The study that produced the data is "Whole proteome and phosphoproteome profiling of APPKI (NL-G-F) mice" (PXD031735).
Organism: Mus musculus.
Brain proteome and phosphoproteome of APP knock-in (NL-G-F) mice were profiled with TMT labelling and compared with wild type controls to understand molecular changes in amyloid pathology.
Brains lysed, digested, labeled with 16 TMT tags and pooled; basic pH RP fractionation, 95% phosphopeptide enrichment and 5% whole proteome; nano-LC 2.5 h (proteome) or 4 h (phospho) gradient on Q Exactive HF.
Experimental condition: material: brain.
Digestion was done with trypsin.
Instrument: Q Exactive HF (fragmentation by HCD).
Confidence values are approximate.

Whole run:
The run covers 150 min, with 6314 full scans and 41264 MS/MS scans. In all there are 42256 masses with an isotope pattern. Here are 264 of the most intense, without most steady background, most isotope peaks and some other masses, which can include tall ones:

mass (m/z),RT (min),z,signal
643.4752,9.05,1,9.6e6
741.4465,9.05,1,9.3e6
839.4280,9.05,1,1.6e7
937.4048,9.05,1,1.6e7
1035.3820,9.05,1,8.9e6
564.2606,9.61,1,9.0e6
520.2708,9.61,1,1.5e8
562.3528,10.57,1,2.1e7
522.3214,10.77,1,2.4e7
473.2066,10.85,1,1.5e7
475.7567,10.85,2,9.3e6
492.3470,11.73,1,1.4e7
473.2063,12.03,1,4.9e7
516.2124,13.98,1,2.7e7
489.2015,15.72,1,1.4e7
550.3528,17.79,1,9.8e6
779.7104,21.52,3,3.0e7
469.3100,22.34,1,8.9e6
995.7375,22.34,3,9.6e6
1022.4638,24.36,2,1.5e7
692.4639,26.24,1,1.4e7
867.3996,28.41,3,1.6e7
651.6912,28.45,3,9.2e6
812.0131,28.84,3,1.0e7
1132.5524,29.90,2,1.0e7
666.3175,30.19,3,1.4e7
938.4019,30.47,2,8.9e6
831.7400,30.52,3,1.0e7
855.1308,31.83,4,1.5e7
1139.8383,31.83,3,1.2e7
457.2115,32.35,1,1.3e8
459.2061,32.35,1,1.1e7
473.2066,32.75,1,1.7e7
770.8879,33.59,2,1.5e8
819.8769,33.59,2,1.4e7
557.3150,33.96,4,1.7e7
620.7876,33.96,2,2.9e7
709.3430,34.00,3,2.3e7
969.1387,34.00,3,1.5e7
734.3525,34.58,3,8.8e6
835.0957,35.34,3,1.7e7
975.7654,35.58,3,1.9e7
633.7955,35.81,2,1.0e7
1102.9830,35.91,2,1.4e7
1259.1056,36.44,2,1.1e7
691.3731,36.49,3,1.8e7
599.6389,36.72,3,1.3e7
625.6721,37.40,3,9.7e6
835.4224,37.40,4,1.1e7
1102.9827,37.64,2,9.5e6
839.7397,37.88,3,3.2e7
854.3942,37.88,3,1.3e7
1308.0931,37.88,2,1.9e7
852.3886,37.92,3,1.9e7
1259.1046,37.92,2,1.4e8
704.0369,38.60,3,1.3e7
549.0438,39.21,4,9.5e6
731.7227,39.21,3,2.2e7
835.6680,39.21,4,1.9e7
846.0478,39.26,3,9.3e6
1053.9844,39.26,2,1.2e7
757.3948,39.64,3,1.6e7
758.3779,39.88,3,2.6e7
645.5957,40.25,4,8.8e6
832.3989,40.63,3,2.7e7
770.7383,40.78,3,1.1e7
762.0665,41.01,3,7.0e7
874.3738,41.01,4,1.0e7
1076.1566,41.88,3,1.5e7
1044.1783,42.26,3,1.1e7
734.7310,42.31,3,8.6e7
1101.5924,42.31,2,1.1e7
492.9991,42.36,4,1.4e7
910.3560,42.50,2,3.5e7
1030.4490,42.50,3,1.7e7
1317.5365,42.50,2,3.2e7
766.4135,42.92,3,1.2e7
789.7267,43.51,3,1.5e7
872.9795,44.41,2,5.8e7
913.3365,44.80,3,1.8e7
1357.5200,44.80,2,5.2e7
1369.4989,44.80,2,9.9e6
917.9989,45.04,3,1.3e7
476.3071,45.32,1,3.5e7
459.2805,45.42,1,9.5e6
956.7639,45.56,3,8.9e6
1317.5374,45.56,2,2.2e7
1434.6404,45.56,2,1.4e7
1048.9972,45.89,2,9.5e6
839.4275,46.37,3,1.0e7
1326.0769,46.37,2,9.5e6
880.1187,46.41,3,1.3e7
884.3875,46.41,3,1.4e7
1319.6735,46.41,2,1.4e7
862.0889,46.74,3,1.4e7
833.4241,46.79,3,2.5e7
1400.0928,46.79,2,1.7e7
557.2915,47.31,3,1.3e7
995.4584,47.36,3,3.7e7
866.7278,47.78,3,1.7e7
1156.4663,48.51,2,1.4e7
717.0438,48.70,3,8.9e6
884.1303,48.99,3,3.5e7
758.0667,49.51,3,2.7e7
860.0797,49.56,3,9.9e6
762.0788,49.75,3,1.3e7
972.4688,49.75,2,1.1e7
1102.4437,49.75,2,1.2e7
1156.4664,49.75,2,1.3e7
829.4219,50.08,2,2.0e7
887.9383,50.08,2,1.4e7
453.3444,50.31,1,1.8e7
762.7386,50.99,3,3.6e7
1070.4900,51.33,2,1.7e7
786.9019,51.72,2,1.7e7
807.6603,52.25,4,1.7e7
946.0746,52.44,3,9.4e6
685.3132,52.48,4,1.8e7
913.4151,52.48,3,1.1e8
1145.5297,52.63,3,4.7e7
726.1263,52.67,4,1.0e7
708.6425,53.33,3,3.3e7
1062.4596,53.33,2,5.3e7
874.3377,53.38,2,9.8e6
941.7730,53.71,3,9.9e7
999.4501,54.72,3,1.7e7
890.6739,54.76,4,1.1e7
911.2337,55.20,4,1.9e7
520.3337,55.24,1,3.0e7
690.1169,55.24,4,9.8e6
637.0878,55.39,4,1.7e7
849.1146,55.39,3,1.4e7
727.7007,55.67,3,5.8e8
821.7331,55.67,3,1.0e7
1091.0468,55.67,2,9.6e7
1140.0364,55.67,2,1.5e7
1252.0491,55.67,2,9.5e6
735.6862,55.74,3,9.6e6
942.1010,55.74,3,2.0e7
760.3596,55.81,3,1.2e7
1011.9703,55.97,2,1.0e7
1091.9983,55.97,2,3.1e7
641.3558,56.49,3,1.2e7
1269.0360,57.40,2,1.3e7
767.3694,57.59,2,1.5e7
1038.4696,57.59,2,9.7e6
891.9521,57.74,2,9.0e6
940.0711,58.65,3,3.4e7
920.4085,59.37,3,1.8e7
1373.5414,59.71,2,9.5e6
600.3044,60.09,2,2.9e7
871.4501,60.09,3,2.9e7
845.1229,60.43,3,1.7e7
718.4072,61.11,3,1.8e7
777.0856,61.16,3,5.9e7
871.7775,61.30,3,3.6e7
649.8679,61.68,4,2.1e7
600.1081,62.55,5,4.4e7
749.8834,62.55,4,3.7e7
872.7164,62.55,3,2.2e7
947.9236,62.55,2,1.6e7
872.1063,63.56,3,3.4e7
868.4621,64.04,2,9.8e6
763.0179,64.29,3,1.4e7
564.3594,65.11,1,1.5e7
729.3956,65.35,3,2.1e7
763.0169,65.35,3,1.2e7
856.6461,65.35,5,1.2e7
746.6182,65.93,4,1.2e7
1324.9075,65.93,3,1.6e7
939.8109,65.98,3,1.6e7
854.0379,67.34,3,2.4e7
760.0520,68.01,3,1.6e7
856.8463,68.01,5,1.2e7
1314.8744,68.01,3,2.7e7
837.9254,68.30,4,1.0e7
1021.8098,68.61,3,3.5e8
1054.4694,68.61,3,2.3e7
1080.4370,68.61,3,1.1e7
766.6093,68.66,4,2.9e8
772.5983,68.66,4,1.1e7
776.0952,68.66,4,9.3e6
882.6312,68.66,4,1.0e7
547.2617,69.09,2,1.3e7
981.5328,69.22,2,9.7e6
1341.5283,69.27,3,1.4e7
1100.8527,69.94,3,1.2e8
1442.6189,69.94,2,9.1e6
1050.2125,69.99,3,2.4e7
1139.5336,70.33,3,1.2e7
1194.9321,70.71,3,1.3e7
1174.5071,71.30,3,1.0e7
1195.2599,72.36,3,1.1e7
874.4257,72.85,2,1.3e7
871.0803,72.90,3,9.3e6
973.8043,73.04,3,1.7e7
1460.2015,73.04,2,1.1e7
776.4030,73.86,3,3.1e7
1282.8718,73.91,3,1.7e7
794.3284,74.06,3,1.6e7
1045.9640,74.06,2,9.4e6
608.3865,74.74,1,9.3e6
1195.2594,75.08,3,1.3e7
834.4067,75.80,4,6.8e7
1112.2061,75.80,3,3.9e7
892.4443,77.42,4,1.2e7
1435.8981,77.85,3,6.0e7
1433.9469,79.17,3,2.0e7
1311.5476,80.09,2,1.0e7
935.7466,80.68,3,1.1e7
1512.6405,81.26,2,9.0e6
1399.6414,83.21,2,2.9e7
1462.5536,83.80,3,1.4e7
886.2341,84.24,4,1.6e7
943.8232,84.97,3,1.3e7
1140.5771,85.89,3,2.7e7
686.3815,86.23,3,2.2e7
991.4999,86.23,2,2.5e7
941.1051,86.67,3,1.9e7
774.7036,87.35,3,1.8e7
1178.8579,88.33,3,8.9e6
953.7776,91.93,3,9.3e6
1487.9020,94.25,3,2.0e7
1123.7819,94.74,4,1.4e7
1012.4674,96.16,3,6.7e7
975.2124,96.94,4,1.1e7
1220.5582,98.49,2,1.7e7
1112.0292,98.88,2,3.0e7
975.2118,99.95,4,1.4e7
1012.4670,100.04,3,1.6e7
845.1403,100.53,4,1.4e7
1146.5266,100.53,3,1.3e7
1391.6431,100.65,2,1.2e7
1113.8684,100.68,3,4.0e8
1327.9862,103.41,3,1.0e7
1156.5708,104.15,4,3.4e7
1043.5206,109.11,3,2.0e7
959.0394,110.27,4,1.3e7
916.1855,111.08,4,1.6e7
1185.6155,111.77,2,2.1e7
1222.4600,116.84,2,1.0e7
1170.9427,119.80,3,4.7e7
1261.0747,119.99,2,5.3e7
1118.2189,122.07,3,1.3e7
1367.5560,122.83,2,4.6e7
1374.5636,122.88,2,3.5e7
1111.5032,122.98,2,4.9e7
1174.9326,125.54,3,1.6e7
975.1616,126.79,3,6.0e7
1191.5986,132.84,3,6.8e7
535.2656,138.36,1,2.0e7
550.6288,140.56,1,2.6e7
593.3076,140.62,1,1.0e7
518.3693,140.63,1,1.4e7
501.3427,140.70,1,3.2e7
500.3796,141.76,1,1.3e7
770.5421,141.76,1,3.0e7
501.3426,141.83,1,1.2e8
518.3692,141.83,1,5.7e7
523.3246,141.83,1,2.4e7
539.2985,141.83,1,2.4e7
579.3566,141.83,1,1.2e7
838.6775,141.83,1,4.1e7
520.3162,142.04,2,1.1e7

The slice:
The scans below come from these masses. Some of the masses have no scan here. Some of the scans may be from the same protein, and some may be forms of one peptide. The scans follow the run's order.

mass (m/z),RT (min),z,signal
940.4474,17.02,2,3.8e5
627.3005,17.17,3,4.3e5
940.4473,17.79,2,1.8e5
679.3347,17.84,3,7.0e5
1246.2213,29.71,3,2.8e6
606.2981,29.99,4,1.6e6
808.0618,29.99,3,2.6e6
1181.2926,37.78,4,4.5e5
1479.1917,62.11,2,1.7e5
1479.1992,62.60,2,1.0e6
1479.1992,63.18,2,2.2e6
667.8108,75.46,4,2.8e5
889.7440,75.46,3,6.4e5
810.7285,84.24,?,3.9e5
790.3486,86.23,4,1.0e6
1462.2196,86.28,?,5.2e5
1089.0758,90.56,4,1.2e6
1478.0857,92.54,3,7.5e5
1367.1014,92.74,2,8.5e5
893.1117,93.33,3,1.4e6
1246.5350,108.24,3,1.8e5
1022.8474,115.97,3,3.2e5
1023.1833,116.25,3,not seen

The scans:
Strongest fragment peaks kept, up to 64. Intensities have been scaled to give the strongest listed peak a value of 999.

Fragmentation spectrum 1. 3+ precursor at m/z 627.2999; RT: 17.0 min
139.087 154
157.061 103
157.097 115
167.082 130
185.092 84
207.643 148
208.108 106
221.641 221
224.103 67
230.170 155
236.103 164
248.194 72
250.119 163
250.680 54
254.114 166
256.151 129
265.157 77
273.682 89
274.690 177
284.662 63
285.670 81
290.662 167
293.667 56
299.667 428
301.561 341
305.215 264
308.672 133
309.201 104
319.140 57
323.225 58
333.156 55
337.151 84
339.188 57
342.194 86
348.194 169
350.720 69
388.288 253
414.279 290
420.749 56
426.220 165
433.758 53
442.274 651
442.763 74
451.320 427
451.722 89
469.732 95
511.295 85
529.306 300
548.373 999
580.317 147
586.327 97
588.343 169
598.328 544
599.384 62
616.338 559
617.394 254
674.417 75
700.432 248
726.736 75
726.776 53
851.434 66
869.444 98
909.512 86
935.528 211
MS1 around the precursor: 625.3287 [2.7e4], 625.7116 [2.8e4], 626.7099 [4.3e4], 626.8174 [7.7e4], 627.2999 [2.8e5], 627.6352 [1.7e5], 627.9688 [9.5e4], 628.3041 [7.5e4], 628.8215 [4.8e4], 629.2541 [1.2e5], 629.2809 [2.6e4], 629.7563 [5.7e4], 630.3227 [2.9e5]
Fragment assignments:
548.373: y2
442.274: b1
616.338: b3
598.328: b3-H2O
299.667: b3-H2O++
451.320: y1
529.306: b2
414.279: a1
305.215: whole tag
617.394: y3-H3PO4
221.641: b1++
274.690: y2++
588.343: a3
348.194: b4-H2O++
308.672: b3++
167.082: int(SP-H2O)
256.151: b2-H2O++
157.097: int(SP-CO)
309.201: y3-H3PO4++
869.444: b6-H3PO4
511.295: b2-H2O
185.092: int(SP)
265.157: b2++
Possible peptides: {"[+304.2071]-HSSPSS[+79.9663]PTS[+79.9663]PK[+304.2071]": "45%", "[+304.2071]-HSS[+79.9663]PSSPTS[+79.9663]PK[+304.2071]": "30%", "[+304.2071]-HSSPS[+79.9663]SPTS[+79.9663]PK[+304.2071]": "10%", "[+304.2071]-HSSPSSPT[+79.9663]S[+79.9663]PK[+304.2071]": "5%"}
Protein: Cyclin-dependent kinase 14 (Cdk14, O35495)

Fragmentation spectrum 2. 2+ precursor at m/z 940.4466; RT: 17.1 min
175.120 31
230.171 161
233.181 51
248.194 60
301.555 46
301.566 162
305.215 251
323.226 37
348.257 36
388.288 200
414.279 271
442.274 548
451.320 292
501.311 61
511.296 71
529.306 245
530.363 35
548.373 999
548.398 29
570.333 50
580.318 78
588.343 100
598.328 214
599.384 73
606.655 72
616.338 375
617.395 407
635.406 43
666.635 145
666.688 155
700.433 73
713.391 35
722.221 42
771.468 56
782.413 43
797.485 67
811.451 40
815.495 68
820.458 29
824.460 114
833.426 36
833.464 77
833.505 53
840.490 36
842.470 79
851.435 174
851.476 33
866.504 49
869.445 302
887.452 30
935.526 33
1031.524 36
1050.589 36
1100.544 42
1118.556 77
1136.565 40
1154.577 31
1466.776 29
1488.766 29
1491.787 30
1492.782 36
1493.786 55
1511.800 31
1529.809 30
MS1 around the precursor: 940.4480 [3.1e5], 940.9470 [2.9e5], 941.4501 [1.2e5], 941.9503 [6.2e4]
Fragment assignments:
548.373: y2
442.274: b1
617.395: y3-H3PO4
616.338: b3
869.445: b6-H3PO4
451.320: y1
414.279: a1
305.215: whole tag
529.306: b2
598.328: b3-H2O
588.343: a3
511.296: b2-H2O
815.495: y5-H3PO4
501.311: a2
782.413: b5-H2O
530.363: y2-H2O
713.391: b4
Possible peptides: {"[+304.2071]-HSSPSS[+79.9663]PTS[+79.9663]PK[+304.2071]": "30%", "[+304.2071]-HSSPSS[+79.9663]PT[+79.9663]SPK[+304.2071]": "30%", "[+304.2071]-HSSPS[+79.9663]S[+79.9663]PTSPK[+304.2071]": "15%", "[+304.2071]-HSSPS[+79.9663]SPT[+79.9663]SPK[+304.2071]": "10%"}
Protein: Cyclin-dependent kinase 14 (Cdk14, O35495)

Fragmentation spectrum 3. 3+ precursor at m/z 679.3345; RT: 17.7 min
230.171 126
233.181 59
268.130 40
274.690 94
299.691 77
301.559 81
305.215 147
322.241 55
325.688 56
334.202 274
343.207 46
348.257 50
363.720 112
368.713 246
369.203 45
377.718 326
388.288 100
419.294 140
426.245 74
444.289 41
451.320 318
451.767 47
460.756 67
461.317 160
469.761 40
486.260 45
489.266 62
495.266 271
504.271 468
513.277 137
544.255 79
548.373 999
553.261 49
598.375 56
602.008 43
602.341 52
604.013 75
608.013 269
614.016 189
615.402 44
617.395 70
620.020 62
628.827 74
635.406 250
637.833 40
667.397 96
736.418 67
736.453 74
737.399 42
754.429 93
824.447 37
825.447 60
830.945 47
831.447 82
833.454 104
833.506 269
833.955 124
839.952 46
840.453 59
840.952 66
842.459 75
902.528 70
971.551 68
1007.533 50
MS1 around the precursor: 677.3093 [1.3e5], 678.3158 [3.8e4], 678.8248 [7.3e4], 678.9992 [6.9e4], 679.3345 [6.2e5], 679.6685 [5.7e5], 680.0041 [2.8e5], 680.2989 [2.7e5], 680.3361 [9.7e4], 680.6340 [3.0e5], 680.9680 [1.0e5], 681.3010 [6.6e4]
Fragment assignments:
548.373: y2
377.718: b4-H3PO4++
451.320: y1
334.202: b3-H3PO4++
833.506: y5
635.406: y3
461.317: b1
305.215: whole tag
667.397: b3-H3PO4
274.690: y2++
754.429: b4-H3PO4
299.691: b2++
736.453: y4
426.245: b5-H3PO4++
902.528: y6-H3PO4
617.395: y3-H2O
598.375: b2
553.261: b7-H3PO4++
451.767: y6-H3PO4++
469.761: b6-H3PO4++
Possible peptides: {"[+304.2071]-RHS[+79.9663]SPSS[+79.9663]PTSPK[+304.2071]": "55%", "[+304.2071]-RHSS[+79.9663]PSS[+79.9663]PTSPK[+304.2071]": "40%"}
Protein: Cyclin-dependent kinase 14 (Cdk14, O35495)

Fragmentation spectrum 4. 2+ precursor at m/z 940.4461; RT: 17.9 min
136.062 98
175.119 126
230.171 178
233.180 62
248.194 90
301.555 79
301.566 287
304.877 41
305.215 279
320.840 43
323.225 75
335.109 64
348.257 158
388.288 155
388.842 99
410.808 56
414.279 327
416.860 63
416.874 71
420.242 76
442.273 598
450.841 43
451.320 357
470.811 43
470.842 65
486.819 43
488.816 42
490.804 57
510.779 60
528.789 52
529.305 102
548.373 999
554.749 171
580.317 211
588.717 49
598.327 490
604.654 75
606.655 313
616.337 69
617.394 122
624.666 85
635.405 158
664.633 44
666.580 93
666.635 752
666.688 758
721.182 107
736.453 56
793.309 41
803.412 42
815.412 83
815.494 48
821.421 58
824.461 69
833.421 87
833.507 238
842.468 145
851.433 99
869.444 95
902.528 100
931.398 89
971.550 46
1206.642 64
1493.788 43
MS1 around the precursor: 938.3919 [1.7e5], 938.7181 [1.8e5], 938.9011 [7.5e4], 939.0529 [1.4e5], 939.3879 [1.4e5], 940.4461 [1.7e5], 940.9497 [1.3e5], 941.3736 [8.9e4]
Fragment assignments:
548.373: y2
442.273: b1
598.327: b3-H2O
451.320: y1
414.279: a1
305.215: whole tag
833.507: y5
635.405: y3
617.394: y3-H2O
529.305: b2
902.528: y6-H3PO4
616.337: b3
736.453: y4
815.494: y5-H2O
Possible peptides: {"[+304.2071]-HSSPS[+79.9663]S[+79.9663]PTSPK[+304.2071]": "75%", "[+304.2071]-HSS[+79.9663]PSS[+79.9663]PTSPK[+304.2071]": "20%"}
Protein: Cyclin-dependent kinase 14 (Cdk14, O35495)

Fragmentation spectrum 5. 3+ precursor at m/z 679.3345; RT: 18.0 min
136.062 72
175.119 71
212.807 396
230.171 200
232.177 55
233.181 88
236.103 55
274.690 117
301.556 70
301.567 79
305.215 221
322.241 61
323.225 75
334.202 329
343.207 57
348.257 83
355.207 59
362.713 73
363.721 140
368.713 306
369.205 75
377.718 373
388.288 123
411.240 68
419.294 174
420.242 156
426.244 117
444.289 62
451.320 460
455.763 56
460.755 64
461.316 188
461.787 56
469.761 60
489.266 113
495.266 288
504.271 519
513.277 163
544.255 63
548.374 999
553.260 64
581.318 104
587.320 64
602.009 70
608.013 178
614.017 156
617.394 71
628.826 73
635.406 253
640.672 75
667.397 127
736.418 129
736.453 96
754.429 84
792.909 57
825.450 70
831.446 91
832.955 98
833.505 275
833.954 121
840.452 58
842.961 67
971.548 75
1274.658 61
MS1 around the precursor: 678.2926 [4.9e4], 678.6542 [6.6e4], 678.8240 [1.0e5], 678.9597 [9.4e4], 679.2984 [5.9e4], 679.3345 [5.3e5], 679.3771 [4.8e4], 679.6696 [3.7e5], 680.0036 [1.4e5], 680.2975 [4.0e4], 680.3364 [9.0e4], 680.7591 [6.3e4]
Fragment assignments:
548.374: y2
451.320: y1
377.718: b4-H3PO4++
334.202: b3-H3PO4++
833.505: y5
635.406: y3
305.215: whole tag
461.316: b1
667.397: b3-H3PO4
274.690: y2++
426.244: b5-H3PO4++
736.453: y4
754.429: b4-H3PO4
617.394: y3-H2O
587.320: y9-H3PO4++
553.260: b7-H3PO4++
469.761: b6-H3PO4++
Possible peptides: {"[+304.2071]-RHS[+79.9663]SPSS[+79.9663]PTSPK[+304.2071]": "60%", "[+304.2071]-RHSS[+79.9663]PSS[+79.9663]PTSPK[+304.2071]": "35%"}
Protein: Cyclin-dependent kinase 14 (Cdk14, O35495)

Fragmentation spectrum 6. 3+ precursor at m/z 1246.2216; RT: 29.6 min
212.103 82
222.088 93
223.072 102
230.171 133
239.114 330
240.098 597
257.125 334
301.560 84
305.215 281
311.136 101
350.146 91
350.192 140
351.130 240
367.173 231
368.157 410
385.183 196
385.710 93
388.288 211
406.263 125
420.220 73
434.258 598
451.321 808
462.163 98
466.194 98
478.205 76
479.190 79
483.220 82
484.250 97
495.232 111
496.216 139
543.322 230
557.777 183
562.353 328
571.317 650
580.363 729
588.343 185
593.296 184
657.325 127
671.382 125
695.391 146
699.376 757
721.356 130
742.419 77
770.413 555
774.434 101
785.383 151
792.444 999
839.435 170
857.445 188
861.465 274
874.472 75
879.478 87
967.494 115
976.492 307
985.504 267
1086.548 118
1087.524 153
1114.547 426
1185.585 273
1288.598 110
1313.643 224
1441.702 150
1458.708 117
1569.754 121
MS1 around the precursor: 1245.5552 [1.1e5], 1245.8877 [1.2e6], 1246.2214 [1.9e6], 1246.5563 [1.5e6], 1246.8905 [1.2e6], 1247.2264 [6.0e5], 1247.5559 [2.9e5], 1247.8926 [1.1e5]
Fragment assignments:
792.444: y4
451.321: y1
699.376: b3
580.363: y2
571.317: b2
434.258: b1
770.413: b4
1114.547: b7
257.125: int(QQ)
562.353: y2-H2O
976.492: y6-H3PO4
305.215: whole tag
861.465: y5-H3PO4
1185.585: b8
985.504: b6
543.322: a2
1313.643: b9
385.183: int(QQQ)
857.445: b5
593.296: b8++
557.777: b7++
839.435: b5-H2O
785.383: b11++
1441.702: b10
695.391: y3
350.192: b3++
721.356: b10++
657.325: b9++
671.382: a3
406.263: a1
1569.754: b11
1086.548: a7
967.494: b6-H2O
774.434: y4-H2O
484.250: b6-H2O++
385.710: b4++
742.419: a4
420.220: b5-H2O++
Possible peptides: {"[+304.2071]-EHQASQEAQQQQQQQGLS[+79.9663]DQDS[+79.9663]PDEK[+304.2071] as its M+1 isotope": "95%"}
Protein: Transmembrane and coiled-coil domains protein 2 (Tmcc2, Q80W04)

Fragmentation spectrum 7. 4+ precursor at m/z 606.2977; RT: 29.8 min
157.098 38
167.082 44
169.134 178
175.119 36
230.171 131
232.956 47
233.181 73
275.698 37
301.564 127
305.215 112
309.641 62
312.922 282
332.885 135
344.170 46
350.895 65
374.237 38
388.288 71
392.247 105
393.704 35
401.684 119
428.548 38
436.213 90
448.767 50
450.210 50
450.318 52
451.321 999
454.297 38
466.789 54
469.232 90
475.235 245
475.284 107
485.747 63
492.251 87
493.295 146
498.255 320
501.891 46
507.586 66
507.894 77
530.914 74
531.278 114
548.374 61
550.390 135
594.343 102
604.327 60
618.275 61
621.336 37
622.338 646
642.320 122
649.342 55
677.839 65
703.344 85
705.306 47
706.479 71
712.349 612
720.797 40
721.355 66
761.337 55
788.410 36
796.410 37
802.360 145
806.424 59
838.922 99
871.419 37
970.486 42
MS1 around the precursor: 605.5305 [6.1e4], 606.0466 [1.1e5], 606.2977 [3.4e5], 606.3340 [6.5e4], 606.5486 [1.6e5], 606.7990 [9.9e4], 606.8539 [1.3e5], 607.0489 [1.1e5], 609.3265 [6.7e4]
Fragment assignments:
451.321: y1
622.338: b3
493.295: b2
550.390: y2
642.320: b9-H3PO4++
305.215: whole tag
475.284: b2-H2O
392.247: b1
594.343: a3
706.479: y4
677.839: b10-H3PO4++
604.327: b3-H2O
806.424: b5
761.337: b11-H3PO4++
275.698: y2++
788.410: b5-H2O
Possible peptides: {"[+304.2071]-STEPSHS[+79.9663]RDAS[+79.9663]PVGVK[+304.2071]": "90%", "[+304.2071]-STEPS[+79.9663]HSRDAS[+79.9663]PVGVK[+304.2071]": "5%"}
Protein: Voltage-dependent calcium channel gamma-2 subunit (Cacng2, O88602)

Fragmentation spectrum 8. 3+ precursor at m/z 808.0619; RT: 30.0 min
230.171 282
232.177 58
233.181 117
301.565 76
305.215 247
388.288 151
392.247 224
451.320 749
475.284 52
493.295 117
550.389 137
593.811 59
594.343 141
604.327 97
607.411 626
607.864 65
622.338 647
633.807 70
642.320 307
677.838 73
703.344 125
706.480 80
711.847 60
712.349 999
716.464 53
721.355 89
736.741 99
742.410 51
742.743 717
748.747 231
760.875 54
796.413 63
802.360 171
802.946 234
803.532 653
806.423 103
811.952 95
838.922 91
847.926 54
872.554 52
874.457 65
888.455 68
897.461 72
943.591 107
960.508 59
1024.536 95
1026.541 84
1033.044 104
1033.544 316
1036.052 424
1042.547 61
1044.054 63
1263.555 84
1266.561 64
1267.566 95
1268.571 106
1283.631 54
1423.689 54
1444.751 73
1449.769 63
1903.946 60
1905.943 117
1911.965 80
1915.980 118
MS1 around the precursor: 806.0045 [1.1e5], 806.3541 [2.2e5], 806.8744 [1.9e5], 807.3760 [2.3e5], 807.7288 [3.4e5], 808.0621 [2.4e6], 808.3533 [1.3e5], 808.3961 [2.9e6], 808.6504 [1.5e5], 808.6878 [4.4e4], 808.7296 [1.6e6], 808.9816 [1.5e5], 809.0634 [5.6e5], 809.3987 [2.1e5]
The same neutral mass as scan 7, at another charge and at about the same time. Shared peaks include that scan's b1, b2, b3, b5, y1, y2 and y4.
Fragment assignments:
451.320: y1
803.532: y5
622.338: b3
607.411: y3
642.320: b9-H3PO4++
305.215: whole tag
392.247: b1
594.343: a3
550.389: y2
493.295: b2
943.591: y7-H3PO4
806.423: b5
604.327: b3-H2O
1024.536: y7-NH3
706.480: y4
677.838: b10-H3PO4++
607.864: y9-H3PO4++
1283.631: b9-H3PO4
475.284: b2-H2O
872.554: y6-H3PO4
Possible peptides: {"[+304.2071]-STEPSHS[+79.9663]RDAS[+79.9663]PVGVK[+304.2071]": "90%", "[+304.2071]-STEPS[+79.9663]HSRDAS[+79.9663]PVGVK[+304.2071]": "5%"}
Protein: Voltage-dependent calcium channel gamma-2 subunit (Cacng2, O88602)

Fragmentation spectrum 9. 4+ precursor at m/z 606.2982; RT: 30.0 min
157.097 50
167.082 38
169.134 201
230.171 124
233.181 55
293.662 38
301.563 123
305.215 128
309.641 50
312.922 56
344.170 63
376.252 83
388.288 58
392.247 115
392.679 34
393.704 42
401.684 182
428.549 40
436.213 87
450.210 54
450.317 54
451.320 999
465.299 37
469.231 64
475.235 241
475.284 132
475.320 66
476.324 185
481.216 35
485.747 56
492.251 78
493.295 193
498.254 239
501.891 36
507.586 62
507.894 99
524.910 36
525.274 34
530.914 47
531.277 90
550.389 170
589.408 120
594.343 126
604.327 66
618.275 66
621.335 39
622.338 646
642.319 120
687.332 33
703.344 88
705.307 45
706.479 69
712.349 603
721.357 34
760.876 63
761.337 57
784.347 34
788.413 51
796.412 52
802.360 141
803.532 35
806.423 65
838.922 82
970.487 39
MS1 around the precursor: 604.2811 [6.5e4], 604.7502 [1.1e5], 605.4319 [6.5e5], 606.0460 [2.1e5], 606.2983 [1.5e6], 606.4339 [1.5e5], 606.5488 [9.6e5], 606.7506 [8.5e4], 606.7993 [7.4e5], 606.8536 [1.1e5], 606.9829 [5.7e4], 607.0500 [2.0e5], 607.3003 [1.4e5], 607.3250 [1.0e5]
Same neutral mass as scan 8, in a different charge state and at about the same time. The peaks in common include scan 8's b1, b2, b3, b5, y1, y2, y4 and y5.
Fragment assignments:
451.320: y1
622.338: b3
493.295: b2
550.389: y2
475.284: b2-H2O
305.215: whole tag
594.343: a3
642.319: b9-H3PO4++
392.247: b1
706.479: y4
604.327: b3-H2O
806.423: b5
761.337: b11-H3PO4++
788.413: b5-H2O
465.299: a2
803.532: y5
Possible peptides: {"[+304.2071]-STEPSHS[+79.9663]RDAS[+79.9663]PVGVK[+304.2071]": "90%", "[+304.2071]-STEPS[+79.9663]HSRDAS[+79.9663]PVGVK[+304.2071]": "5%"}
Protein: Voltage-dependent calcium channel gamma-2 subunit (Cacng2, O88602)

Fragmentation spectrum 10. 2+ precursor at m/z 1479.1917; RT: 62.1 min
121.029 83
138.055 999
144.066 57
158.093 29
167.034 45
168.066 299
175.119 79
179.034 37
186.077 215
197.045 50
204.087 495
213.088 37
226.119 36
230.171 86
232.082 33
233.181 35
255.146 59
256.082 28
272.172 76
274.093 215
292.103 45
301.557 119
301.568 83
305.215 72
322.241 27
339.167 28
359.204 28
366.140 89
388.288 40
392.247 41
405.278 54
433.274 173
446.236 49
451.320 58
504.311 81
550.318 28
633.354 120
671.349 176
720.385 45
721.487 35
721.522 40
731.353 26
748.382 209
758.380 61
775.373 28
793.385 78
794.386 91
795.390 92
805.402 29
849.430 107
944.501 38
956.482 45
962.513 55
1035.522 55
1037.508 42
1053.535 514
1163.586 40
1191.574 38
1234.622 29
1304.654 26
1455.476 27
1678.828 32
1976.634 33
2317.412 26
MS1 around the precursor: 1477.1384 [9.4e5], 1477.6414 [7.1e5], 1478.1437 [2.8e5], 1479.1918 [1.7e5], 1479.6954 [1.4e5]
Fragment assignments:
1053.535: y10
748.382: b4
671.349: y6
433.274: b1
633.354: b3
849.430: b5
504.311: b2
175.119: y1
272.172: y2
305.215: whole tag
758.380: y7
255.146: y2-NH3
962.513: b6
1035.522: y10-H2O
405.278: a1
446.236: y4
720.385: a4
956.482: y9
1163.586: b8
944.501: b6-H2O
158.093: y1-NH3
1234.622: b9
359.204: y3
731.353: b4-NH3
Possible peptides: {"[+304.2071]-QAEDTISNASSQLSS[+79.9663]PPTSPQSSPR as its M+1 isotope": "70%", "[+304.2071]-QAEDTISNAS[+79.9663]SQ[+0.9840]LSSPPTSPQSSPR": "5%"}
Protein: Rap guanine nucleotide exchange factor 2 (Rapgef2, Q8CHG7), if the peptide is right

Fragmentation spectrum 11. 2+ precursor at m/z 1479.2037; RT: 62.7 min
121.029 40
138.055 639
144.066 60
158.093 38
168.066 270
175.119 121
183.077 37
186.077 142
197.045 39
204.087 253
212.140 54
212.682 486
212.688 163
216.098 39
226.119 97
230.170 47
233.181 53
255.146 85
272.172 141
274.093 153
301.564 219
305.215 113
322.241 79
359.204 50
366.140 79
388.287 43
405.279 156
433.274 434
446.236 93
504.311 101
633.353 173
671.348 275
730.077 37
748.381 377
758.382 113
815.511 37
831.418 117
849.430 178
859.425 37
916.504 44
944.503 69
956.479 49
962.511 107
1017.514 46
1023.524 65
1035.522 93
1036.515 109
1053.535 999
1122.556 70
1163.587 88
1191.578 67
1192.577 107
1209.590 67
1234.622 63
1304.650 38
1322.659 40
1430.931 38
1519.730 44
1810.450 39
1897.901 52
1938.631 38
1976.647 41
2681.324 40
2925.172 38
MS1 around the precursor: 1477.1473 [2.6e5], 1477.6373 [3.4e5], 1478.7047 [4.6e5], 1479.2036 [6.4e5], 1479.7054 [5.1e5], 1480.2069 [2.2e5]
Fragment assignments:
1053.535: y10
433.274: b1
748.381: b4
671.348: y6
849.430: b5
633.353: b3
405.279: a1
272.172: y2
175.119: y1
831.418: b5-H2O
305.215: whole tag
758.382: y7
1036.515: y10-NH3
962.511: b6
504.311: b2
226.119: int(PQ)
1035.522: y10-H2O
446.236: y4
1163.587: b8
255.146: y2-NH3
1122.556: y11-H3PO4
944.503: b6-H2O
1209.590: y12-H3PO4
1234.622: b9
359.204: y3
956.479: y9
1519.730: b12-NH3
216.098: int(SQ)
158.093: y1-NH3
859.425: y8
Possible peptides: {"[+304.2071]-QAEDTISNASSQLSS[+79.9663]PPTSPQSSPR as its M+1 isotope": "98%"}
Protein: Rap guanine nucleotide exchange factor 2 (Rapgef2, Q8CHG7)

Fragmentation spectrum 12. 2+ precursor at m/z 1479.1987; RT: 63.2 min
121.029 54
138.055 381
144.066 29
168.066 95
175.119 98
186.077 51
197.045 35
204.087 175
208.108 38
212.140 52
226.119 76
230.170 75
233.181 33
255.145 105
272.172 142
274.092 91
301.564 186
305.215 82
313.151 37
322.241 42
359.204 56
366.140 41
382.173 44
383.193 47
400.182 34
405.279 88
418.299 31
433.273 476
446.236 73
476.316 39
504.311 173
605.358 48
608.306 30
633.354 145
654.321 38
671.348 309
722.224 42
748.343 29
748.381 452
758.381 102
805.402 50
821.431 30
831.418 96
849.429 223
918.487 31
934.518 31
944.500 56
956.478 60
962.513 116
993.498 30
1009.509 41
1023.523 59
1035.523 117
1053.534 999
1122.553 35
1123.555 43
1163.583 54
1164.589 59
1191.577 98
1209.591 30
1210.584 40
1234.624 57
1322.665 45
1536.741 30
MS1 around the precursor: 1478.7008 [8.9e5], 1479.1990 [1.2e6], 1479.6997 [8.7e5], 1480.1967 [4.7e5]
Fragment assignments:
1053.534: y10
433.273: b1
748.381: b4
671.348: y6
849.429: b5
504.311: b2
633.354: b3
272.172: y2
1035.523: y10-H2O
962.513: b6
255.145: y2-NH3
758.381: y7
175.119: y1
831.418: b5-H2O
405.279: a1
305.215: whole tag
226.119: int(PQ)
446.236: y4
956.478: y9
1164.589: b8 isotope
1234.624: b9
944.500: b6-H2O
359.204: y3
1163.583: b8
605.358: a3
383.193: int(PPTS)
1322.665: y13-H3PO4
1123.555: y11-H3PO4 isotope
1210.584: y12-H3PO4 isotope
476.316: a2
654.321: y6-NH3
313.151: int(SPQ)
1122.553: y11-H3PO4
400.182: int(SPQS)
934.518: a6
1536.741: b12
1209.591: y12-H3PO4
608.306: int(PPTSPQ)
821.431: a5
Possible peptides: {"[+304.2071]-QAEDTISNASSQLSS[+79.9663]PPTSPQSSPR as its M+1 isotope": "95%"}
Protein: Rap guanine nucleotide exchange factor 2 (Rapgef2, Q8CHG7)

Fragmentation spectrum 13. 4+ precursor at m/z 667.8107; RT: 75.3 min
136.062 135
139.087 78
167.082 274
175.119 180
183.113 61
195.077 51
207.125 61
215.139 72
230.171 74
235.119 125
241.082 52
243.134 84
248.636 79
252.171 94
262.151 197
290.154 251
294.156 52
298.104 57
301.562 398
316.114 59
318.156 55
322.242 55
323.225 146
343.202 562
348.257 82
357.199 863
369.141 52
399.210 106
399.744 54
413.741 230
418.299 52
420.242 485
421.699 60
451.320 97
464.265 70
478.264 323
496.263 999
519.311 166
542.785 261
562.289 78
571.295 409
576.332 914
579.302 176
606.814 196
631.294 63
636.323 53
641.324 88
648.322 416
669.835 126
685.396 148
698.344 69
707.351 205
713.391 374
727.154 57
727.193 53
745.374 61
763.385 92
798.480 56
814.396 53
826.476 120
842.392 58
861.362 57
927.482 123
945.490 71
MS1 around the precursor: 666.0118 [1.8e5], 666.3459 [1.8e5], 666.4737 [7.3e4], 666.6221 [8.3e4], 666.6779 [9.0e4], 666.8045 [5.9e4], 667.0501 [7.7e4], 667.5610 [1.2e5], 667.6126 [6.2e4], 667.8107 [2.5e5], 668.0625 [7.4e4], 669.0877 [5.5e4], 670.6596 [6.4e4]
Fragment assignments:
496.263: y4
576.332: b3
357.199: b4++
420.242: b1
571.295: b8++
713.391: b4
478.264: b6++
542.785: b7++
290.154: y5-H3PO4++
413.741: b5++
707.351: b12++
262.151: y2
606.814: b9++
175.119: y1
579.302: y5-H3PO4
519.311: b2
685.396: a4
669.835: b11-H2O++
235.119: int(PH)
826.476: b5
399.210: y3
763.385: y7-H3PO4
641.324: b10-H2O++
243.134: int(LE)
248.636: y4++
562.289: b8-H2O++
215.139: int(LE-CO)
698.344: b12-H2O++
207.125: int(PH-CO)
316.114: int(EEG)
298.104: int(EEG-H2O)
861.362: y7
798.480: a5
294.156: int(VGH)
Possible peptides: {"[+304.2071]-DVGHLEEGASGGLLS[+79.9663]PST[+79.9663]PHSR as its M+1 isotope": "75%", "[+304.2071]-DVGHLEEGAS[+79.9663]GGLLSPST[+79.9663]PHSR as its M+1 isotope": "25%"}
Protein: 182 kDa tankyrase-1-binding protein (Tnks1bp1, P58871)

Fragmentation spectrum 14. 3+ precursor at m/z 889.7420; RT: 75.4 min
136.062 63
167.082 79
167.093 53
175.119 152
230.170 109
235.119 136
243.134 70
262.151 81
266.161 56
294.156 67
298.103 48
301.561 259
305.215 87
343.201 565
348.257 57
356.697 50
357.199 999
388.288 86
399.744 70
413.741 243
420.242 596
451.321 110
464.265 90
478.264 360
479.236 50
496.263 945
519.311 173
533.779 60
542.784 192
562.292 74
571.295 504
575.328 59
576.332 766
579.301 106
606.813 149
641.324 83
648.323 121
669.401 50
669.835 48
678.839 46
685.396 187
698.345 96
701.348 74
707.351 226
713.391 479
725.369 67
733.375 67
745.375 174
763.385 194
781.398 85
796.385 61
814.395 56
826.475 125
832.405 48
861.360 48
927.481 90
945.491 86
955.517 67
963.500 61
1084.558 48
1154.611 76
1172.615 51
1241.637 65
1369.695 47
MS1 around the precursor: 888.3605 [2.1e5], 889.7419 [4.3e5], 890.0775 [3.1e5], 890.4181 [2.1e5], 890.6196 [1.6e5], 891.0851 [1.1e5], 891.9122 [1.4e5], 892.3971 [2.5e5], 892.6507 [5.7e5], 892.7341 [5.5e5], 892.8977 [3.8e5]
Fragment assignments:
357.199: b4++
496.263: y4
576.332: b3
420.242: b1
571.295: b8++
713.391: b4
478.264: b6++
413.741: b5++
763.385: y7-H3PO4
542.784: b7++
685.396: a4
519.311: b2
175.119: y1
606.813: b9++
235.119: int(PH)
826.475: b5
579.301: y5-H3PO4
698.345: b12-H3PO4++
305.215: whole tag
641.324: b10-H3PO4++
262.151: y2
562.292: b8-H2O++
243.134: int(LE)
955.517: b6
294.156: int(VGH)
963.500: y9-H3PO4
533.779: b7-H2O++
479.236: y4-NH3
669.835: b11-H3PO4++
1084.558: b7
861.360: y7
Possible peptides: {"[+304.2071]-DVGHLEEGAS[+79.9663]GGLLSPST[+79.9663]PHSR": "50%", "[+304.2071]-DVGHLEEGASGGLLS[+79.9663]PST[+79.9663]PHSR": "40%"}
Protein: 182 kDa tankyrase-1-binding protein (Tnks1bp1, P58871)

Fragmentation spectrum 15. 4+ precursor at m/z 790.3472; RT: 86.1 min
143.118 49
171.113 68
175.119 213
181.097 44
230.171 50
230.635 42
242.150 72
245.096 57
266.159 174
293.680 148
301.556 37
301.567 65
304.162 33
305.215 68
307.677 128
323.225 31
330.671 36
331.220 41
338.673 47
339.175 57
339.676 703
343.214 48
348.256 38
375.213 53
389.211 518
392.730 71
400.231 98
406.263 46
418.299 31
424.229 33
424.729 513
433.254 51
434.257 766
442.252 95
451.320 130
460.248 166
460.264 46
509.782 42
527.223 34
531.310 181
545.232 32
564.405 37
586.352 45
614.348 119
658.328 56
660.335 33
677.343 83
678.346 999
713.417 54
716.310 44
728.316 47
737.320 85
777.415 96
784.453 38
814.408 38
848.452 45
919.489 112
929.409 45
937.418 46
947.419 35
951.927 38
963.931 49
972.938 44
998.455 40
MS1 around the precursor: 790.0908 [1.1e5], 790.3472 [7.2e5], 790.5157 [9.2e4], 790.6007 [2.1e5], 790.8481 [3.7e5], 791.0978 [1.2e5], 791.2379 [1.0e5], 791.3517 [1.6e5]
Fragment assignments:
678.346: b3
434.257: b1
175.119: y1
531.310: b2
614.348: b3-CH4SO
919.489: b6
777.415: b4
442.252: y3-H2O
242.150: int(VAA)
305.215: whole tag
658.328: y5-H2O
713.417: b4-CH4SO
338.673: y5++
406.263: a1
460.264: y3
848.452: b5
230.635: y3++
331.220: y2
784.453: b5-CH4SO
947.419: y8-H3PO4
660.335: b3-H2O
Possible peptides: {"[+304.2071]-EPM[+15.9949]VAAVAALTDARDS[+79.9663]DS[+79.9663]SDTDERR": "20%", "[+304.2071]-EPM[+15.9949]VAAVAALTDARDS[+79.9663]DSS[+79.9663]DTDERR": "15%", "[+304.2071]-EPM[+15.9949]VAAVAALTDARDS[+79.9663]DSSDT[+79.9663]DERR": "15%", "[+304.2071]-EPM[+15.9949]VAAVAALT[+79.9663]DARDSDS[+79.9663]SDTDERR": "15%"}
Protein: Ubiquitin carboxyl-terminal hydrolase 20 (Usp20, Q8C6M1), if the peptide is right

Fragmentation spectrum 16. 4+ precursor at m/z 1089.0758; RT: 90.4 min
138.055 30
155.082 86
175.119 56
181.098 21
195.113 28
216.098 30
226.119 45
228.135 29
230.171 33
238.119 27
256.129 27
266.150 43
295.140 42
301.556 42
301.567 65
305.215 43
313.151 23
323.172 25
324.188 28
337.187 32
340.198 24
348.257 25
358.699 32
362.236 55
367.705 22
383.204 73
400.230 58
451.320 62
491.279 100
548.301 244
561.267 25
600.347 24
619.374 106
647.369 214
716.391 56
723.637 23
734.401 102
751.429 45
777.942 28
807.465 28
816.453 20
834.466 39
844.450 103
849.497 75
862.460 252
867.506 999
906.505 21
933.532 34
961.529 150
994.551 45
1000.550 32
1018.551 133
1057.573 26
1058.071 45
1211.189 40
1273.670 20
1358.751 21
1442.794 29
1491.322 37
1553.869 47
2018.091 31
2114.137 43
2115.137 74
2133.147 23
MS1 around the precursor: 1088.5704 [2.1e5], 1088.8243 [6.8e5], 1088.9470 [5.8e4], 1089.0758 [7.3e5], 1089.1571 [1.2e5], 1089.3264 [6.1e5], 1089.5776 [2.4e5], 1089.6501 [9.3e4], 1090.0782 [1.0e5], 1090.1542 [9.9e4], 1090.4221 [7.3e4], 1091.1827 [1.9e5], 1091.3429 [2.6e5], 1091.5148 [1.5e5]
Fragment assignments:
867.506: y8
862.460: b6
548.301: b3
647.369: b4
961.529: b7
1018.551: b8
619.374: a4
844.450: b6-H2O
734.401: b5
491.279: b2
155.082: int(GP)
849.497: y8-H2O
383.204: y3-NH3
400.230: y3
175.119: y1
716.391: b5-H2O
362.236: b1
226.119: int(PQ)
305.215: whole tag
266.150: int(PPA)
834.466: a6
933.532: a7
216.098: int(SQ)
228.135: int(QV)
195.113: int(PP)
807.465: y20+++
256.129: int(PGT)
238.119: int(PGT-H2O)
600.347: y5
313.151: int(GPGT)
1273.670: b11
Possible peptides: {"[+304.2071]-GEGVSQVGPGTPPAPES[+79.9663]PRK[+304.2071]PISGVQGNDPGISLPQR as its M+2 isotope": "50%", "[+304.2071]-GEGVSQVGPGTPPAPESPRK[+304.2071]PIS[+79.9663]GVQGNDPGISLPQR as its M+2 isotope": "15%", "[+304.2071]-GEGVSQVGPGTPPAPES[+79.9663]PRK[+304.2071]PISGVQGN[+0.9840]DPGISLPQR as its M+1 isotope": "15%", "[+304.2071]-GEGVSQVGPGTPPAPES[+79.9663]PRK[+304.2071]PISGVQ[+0.9840]GNDPGISLPQR as its M+1 isotope": "5%"}
Protein: 182 kDa tankyrase-1-binding protein (Tnks1bp1, P58871)

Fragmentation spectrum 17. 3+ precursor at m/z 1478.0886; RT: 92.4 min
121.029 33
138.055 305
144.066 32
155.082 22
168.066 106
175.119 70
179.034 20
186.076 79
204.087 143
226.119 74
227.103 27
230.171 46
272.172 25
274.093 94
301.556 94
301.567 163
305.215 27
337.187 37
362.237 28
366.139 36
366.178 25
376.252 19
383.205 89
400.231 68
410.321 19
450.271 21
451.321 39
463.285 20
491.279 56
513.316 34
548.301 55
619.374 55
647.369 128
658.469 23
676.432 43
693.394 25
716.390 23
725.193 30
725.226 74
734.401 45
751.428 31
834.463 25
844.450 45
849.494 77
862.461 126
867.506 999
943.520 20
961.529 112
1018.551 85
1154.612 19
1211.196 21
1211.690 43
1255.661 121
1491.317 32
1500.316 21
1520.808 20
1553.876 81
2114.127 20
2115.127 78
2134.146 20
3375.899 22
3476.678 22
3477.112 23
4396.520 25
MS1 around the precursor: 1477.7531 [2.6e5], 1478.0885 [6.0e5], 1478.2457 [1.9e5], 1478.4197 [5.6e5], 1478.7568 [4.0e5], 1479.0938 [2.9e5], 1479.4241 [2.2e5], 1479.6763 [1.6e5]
Fragment assignments:
867.506: y8
647.369: b4
862.461: b6
1255.661: b11-H3PO4
961.529: b7
383.205: y3-NH3
1018.551: b8
849.494: y8-H2O
226.119: int(PQ)
175.119: y1
400.231: y3
491.279: b2
548.301: b3
619.374: a4
734.401: b5
844.450: b6-H2O
513.316: y4
362.237: b1
227.103: int(PE)
305.215: whole tag
834.463: a6
716.390: b5-H2O
155.082: int(GP)
943.520: b7-H2O
463.285: a2
1520.808: b14-H3PO4
1154.612: b10-H2O
Possible peptides: {"[+304.2071]-GEGVSQVGPGT[+79.9663]PPAPES[+79.9663]PRK[+304.2071]PISGVQGNDPGISLPQR as its M+1 isotope": "60%", "[+304.2071]-GEGVSQVGPGT[+79.9663]PPAPESPRK[+304.2071]PIS[+79.9663]GVQGNDPGISLPQR as its M+1 isotope": "25%"}
Protein: 182 kDa tankyrase-1-binding protein (Tnks1bp1, P58871)

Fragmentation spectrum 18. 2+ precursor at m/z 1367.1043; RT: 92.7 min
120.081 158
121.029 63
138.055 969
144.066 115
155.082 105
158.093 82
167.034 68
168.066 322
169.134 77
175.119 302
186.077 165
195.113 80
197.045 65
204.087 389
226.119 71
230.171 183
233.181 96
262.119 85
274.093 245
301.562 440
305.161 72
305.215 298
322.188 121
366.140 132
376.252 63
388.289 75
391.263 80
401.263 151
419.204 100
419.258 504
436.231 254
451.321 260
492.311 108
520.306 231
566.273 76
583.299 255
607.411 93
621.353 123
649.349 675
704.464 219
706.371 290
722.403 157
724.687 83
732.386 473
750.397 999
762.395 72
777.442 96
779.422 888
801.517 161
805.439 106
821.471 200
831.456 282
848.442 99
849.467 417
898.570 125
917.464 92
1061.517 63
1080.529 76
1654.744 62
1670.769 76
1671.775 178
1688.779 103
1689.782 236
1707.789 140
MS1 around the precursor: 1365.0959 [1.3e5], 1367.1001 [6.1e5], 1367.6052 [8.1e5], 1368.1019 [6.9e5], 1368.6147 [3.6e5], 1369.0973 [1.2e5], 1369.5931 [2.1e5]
Fragment assignments:
750.397: b4
779.422: y6
649.349: b3
419.258: b1
732.386: b4-H2O
849.467: b5
175.119: y1
305.215: whole tag
831.456: b5-H2O
583.299: y4
436.231: y3
520.306: b2
821.471: a5
120.081: F immonium
722.403: a4
621.353: a3
322.188: y2
492.311: a2
419.204: y3-NH3
848.442: y7-H3PO4
262.119: int(FN)
158.093: y1-NH3
391.263: a1
566.273: y4-NH3
762.395: y6-NH3
305.161: y2-NH3
Possible peptides: {"[+304.2071]-NTETVPS[+79.9663]QNNSGSSS[+79.9663]PVFNFR": "50%", "[+304.2071]-NTETVPSQNNSGSS[+79.9663]S[+79.9663]PVFNFR": "15%", "[+304.2071]-NTETVPSQNNS[+79.9663]GSSS[+79.9663]PVFNFR": "15%", "[+304.2071]-NTETVPSQNNSGS[+79.9663]SS[+79.9663]PVFNFR": "10%"}
Protein: Calmodulin-regulated spectrin-associated protein 3 (Camsap3, Q80VC9)

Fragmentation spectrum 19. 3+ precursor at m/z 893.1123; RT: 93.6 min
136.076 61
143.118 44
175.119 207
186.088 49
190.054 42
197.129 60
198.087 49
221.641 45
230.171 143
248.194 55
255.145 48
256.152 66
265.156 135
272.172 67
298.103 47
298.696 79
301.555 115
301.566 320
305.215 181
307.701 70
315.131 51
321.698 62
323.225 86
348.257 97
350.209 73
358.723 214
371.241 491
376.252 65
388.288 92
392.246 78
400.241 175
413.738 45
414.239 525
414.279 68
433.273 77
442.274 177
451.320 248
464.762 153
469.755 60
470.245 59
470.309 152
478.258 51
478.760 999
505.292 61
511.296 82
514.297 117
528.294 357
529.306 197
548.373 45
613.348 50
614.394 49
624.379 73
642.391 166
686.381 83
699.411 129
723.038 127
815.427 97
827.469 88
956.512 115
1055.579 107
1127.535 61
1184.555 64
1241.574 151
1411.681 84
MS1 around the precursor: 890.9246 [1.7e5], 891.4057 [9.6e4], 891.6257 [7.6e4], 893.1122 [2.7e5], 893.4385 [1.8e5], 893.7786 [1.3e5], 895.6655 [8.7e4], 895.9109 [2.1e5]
Fragment assignments:
478.760: b6++
414.239: b5++
371.241: y3
528.294: b7++
175.119: y1
529.306: b2
305.215: whole tag
442.274: b1
642.391: b3
470.309: y4
1241.574: y12-H3PO4
265.156: b2++
699.411: b4
956.512: b6
1055.579: b7
815.427: y7
827.469: b5
1411.681: y14-H3PO4
686.381: y6
511.296: b2-H2O
624.379: b3-H2O
350.209: b4++
414.279: a1
256.152: b2-H2O++
1184.555: y11-H3PO4
321.698: b3++
1127.535: y10-H3PO4
197.129: int(VP)
469.755: b6-H2O++
470.245: b6-NH3++
315.131: int(GQE)
613.348: b9++
186.088: int(GQ)
614.394: a3
221.641: b1++
Possible peptides: {"[+304.2071]-HSLGQEVIGIGGS[+79.9663]QDESEVPVR": "98%"}
Protein: 182 kDa tankyrase-1-binding protein (Tnks1bp1, P58871)

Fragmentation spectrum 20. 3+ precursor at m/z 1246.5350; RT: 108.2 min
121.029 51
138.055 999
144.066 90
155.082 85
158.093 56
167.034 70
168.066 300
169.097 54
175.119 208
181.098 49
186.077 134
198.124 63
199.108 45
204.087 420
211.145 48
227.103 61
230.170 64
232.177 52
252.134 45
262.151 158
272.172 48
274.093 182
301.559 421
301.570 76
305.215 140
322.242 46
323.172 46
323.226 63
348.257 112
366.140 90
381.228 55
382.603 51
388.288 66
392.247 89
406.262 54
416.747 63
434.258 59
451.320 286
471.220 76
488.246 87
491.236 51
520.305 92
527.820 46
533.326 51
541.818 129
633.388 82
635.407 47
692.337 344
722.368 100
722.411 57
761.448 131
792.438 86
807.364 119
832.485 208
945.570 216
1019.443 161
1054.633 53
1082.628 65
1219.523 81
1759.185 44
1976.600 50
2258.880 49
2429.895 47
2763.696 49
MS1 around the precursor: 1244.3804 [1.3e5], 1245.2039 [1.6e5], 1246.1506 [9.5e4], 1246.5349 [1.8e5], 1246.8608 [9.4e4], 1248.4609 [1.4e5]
Fragment assignments:
692.337: y6
945.570: b6
175.119: y1
832.485: b5
1019.443: y9
262.151: y2
305.215: whole tag
761.448: b4
541.818: b7++
807.364: y7
520.305: b2
392.247: b1
488.246: y4
633.388: b3
1219.523: y11
471.220: y4-NH3
1082.628: b7
158.093: y1-NH3
1054.633: a7
Possible peptides: {"[+304.2071]-SQLQALHIGM[+15.9949]DS[+79.9663]SSIGS[+79.9663]GPGDAEPDDGFPESR": "20%", "[+304.2071]-SQLQALHIGM[+15.9949]DSS[+79.9663]SIGS[+79.9663]GPGDAEPDDGFPESR": "15%", "[+304.2071]-SQLQALHIGM[+15.9949]DS[+79.9663]S[+79.9663]SIGSGPGDAEPDDGFPESR": "15%", "[+304.2071]-SQLQALHIGM[+15.9949]DSSS[+79.9663]IGS[+79.9663]GPGDAEPDDGFPESR": "15%"}
Protein: Rho-associated protein kinase 2 (Rock2, P70336), if the peptide is right

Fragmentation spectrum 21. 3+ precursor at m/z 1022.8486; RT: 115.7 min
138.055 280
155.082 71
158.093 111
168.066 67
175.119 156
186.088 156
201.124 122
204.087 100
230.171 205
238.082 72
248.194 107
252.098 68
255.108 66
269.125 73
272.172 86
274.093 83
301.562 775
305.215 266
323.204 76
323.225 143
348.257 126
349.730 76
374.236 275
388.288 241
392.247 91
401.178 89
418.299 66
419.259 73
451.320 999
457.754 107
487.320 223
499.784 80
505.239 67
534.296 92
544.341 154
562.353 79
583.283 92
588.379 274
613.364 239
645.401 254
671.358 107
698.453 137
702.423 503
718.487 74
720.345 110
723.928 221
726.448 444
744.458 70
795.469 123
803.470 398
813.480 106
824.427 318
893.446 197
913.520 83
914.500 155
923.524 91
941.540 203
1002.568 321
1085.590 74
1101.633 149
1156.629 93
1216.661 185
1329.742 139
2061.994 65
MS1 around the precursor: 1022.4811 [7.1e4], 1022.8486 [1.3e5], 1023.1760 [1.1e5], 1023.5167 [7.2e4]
Fragment assignments:
451.320: y1
702.423: y4
803.470: y5
1002.568: y7
824.427: b5-H2O
588.379: y2
305.215: whole tag
645.401: y3
487.320: b2-H3PO4
1216.661: y9
914.500: y6-NH3
544.341: b3-H3PO4
1101.633: y8
1329.742: y10
457.754: y6-NH3++
913.520: y6-H2O
323.204: y3++
744.458: b5-H3PO4
Possible peptides: {"[+304.2071]-S[+79.9663]LGSLS[+79.9663]QGSANATVLDVAQTGGHK[+304.2071]": "40%", "[+304.2071]-S[+79.9663]LGSLSQGS[+79.9663]ANATVLDVAQTGGHK[+304.2071]": "20%", "[+304.2071]-SLGS[+79.9663]LS[+79.9663]QGSANATVLDVAQTGGHK[+304.2071]": "15%", "[+304.2071]-SLGS[+79.9663]LSQGS[+79.9663]ANATVLDVAQTGGHK[+304.2071]": "10%"}
Protein: Rap guanine nucleotide exchange factor 2 (Rapgef2, Q8CHG7)

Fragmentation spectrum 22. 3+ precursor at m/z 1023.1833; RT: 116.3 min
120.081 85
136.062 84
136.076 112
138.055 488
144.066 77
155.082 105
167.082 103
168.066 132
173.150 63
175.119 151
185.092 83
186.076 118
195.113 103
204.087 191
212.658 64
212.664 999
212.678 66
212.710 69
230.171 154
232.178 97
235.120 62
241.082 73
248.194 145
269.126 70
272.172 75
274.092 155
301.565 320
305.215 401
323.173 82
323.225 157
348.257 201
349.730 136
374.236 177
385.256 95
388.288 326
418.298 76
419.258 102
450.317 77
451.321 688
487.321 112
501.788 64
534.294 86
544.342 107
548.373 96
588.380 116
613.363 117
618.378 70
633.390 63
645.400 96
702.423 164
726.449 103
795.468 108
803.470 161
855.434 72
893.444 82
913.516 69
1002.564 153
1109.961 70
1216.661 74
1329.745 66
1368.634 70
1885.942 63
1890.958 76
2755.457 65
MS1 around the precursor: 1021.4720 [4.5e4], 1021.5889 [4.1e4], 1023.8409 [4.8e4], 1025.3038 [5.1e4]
Fragment assignments:
451.321: y1
305.215: whole tag
702.423: y4
803.470: y5
1002.564: y7
588.380: y2
487.321: b2-H3PO4
544.342: b3-H3PO4
645.400: y3
1216.661: y9
913.516: y6-H2O
1329.745: y10
501.788: y7++
Possible peptides: {"[+304.2071]-S[+79.9663]LGS[+79.9663]LSQGSANATVLDVAQTGGHK[+304.2071] as its M+1 isotope": "40%", "[+304.2071]-S[+79.9663]LGSLS[+79.9663]QGSANATVLDVAQTGGHK[+304.2071] as its M+1 isotope": "30%", "[+304.2071]-S[+79.9663]LGSLSQGS[+79.9663]ANATVLDVAQTGGHK[+304.2071] as its M+1 isotope": "20%"}
Protein: Rap guanine nucleotide exchange factor 2 (Rapgef2, Q8CHG7)

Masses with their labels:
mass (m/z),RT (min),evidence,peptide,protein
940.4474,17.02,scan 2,[+304.2071]-HSSPSS[+79.9663]PTS[+79.9663]PK[+304.2071] (site uncertain),Cdk14
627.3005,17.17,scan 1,[+304.2071]-HSSPSS[+79.9663]PTS[+79.9663]PK[+304.2071] (site uncertain),Cdk14
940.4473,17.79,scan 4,[+304.2071]-HSSPS[+79.9663]S[+79.9663]PTSPK[+304.2071] (site uncertain),Cdk14
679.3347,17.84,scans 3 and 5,[+304.2071]-RHS[+79.9663]SPSS[+79.9663]PTSPK[+304.2071] (site uncertain),Cdk14
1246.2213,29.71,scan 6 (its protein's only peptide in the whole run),[+304.2071]-EHQASQEAQQQQQQQGLS[+79.9663]DQDS[+79.9663]PDEK[+304.2071] as its M+1 isotope,Tmcc2 (rests on one peptide)
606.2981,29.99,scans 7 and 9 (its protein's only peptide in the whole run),[+304.2071]-STEPSHS[+79.9663]RDAS[+79.9663]PVGVK[+304.2071] (site uncertain),Cacng2 (rests on one peptide)
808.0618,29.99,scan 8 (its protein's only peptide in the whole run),[+304.2071]-STEPSHS[+79.9663]RDAS[+79.9663]PVGVK[+304.2071] (site uncertain),Cacng2 (rests on one peptide)
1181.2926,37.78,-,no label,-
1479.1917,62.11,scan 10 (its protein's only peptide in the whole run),[+304.2071]-QAEDTISNASSQLSS[+79.9663]PPTSPQSSPR as its M+1 isotope (uncertain),"Rapgef2, if the peptide is right (rests on one peptide)"
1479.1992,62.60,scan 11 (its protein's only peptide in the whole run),[+304.2071]-QAEDTISNASSQLSS[+79.9663]PPTSPQSSPR as its M+1 isotope,Rapgef2 (rests on one peptide)
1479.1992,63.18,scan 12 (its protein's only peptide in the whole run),[+304.2071]-QAEDTISNASSQLSS[+79.9663]PPTSPQSSPR as its M+1 isotope,Rapgef2 (rests on one peptide)
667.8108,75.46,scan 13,[+304.2071]-DVGHLEEGASGGLLS[+79.9663]PST[+79.9663]PHSR as its M+1 isotope (site uncertain),Tnks1bp1
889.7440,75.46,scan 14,[+304.2071]-DVGHLEEGAS[+79.9663]GGLLSPST[+79.9663]PHSR (site uncertain),Tnks1bp1
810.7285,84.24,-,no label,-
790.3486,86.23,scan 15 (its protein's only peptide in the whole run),[+304.2071]-EPM[+15.9949]VAAVAALTDARDS[+79.9663]DS[+79.9663]SDTDERR (only a guess),"Usp20, if the peptide is right (rests on one peptide)"
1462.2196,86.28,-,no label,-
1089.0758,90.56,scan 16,[+304.2071]-GEGVSQVGPGTPPAPES[+79.9663]PRK[+304.2071]PISGVQGNDPGISLPQR as its M+2 isotope (modification uncertain),Tnks1bp1
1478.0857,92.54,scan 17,[+304.2071]-GEGVSQVGPGT[+79.9663]PPAPES[+79.9663]PRK[+304.2071]PISGVQGNDPGISLPQR as its M+1 isotope (site uncertain),Tnks1bp1
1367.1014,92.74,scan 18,[+304.2071]-NTETVPS[+79.9663]QNNSGSSS[+79.9663]PVFNFR (site uncertain),Camsap3
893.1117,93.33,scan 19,[+304.2071]-HSLGQEVIGIGGS[+79.9663]QDESEVPVR,Tnks1bp1
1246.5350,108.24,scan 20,[+304.2071]-SQLQALHIGM[+15.9949]DS[+79.9663]SSIGS[+79.9663]GPGDAEPDDGFPESR (only a guess),"Rock2, if the peptide is right"
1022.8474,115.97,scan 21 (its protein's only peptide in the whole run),[+304.2071]-S[+79.9663]LGSLS[+79.9663]QGSANATVLDVAQTGGHK[+304.2071] (site uncertain),Rapgef2 (rests on one peptide)
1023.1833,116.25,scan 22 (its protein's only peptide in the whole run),[+304.2071]-S[+79.9663]LGS[+79.9663]LSQGSANATVLDVAQTGGHK[+304.2071] as its M+1 isotope (site uncertain),Rapgef2 (rests on one peptide)

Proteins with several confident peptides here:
- Scans 1, 2, 3, 4 and 5: 2 peptides of Cyclin-dependent kinase 14 (Cdk14, O35495). These scans cover residues 117-128 of its 469 residues.
- Scans 11, 12, 21 and 22: 2 peptides of Rap guanine nucleotide exchange factor 2 (Rapgef2, Q8CHG7). These scans cover residues 930-953 and 1101-1125 of its 1496 residues. Scan 10 may belong here too.
- Scans 13, 14, 16, 17 and 19: 3 peptides of 182 kDa tankyrase-1-binding protein (Tnks1bp1, P58871). These scans cover residues 523-559, 795-816 and 1008-1029 of its 1720 residues.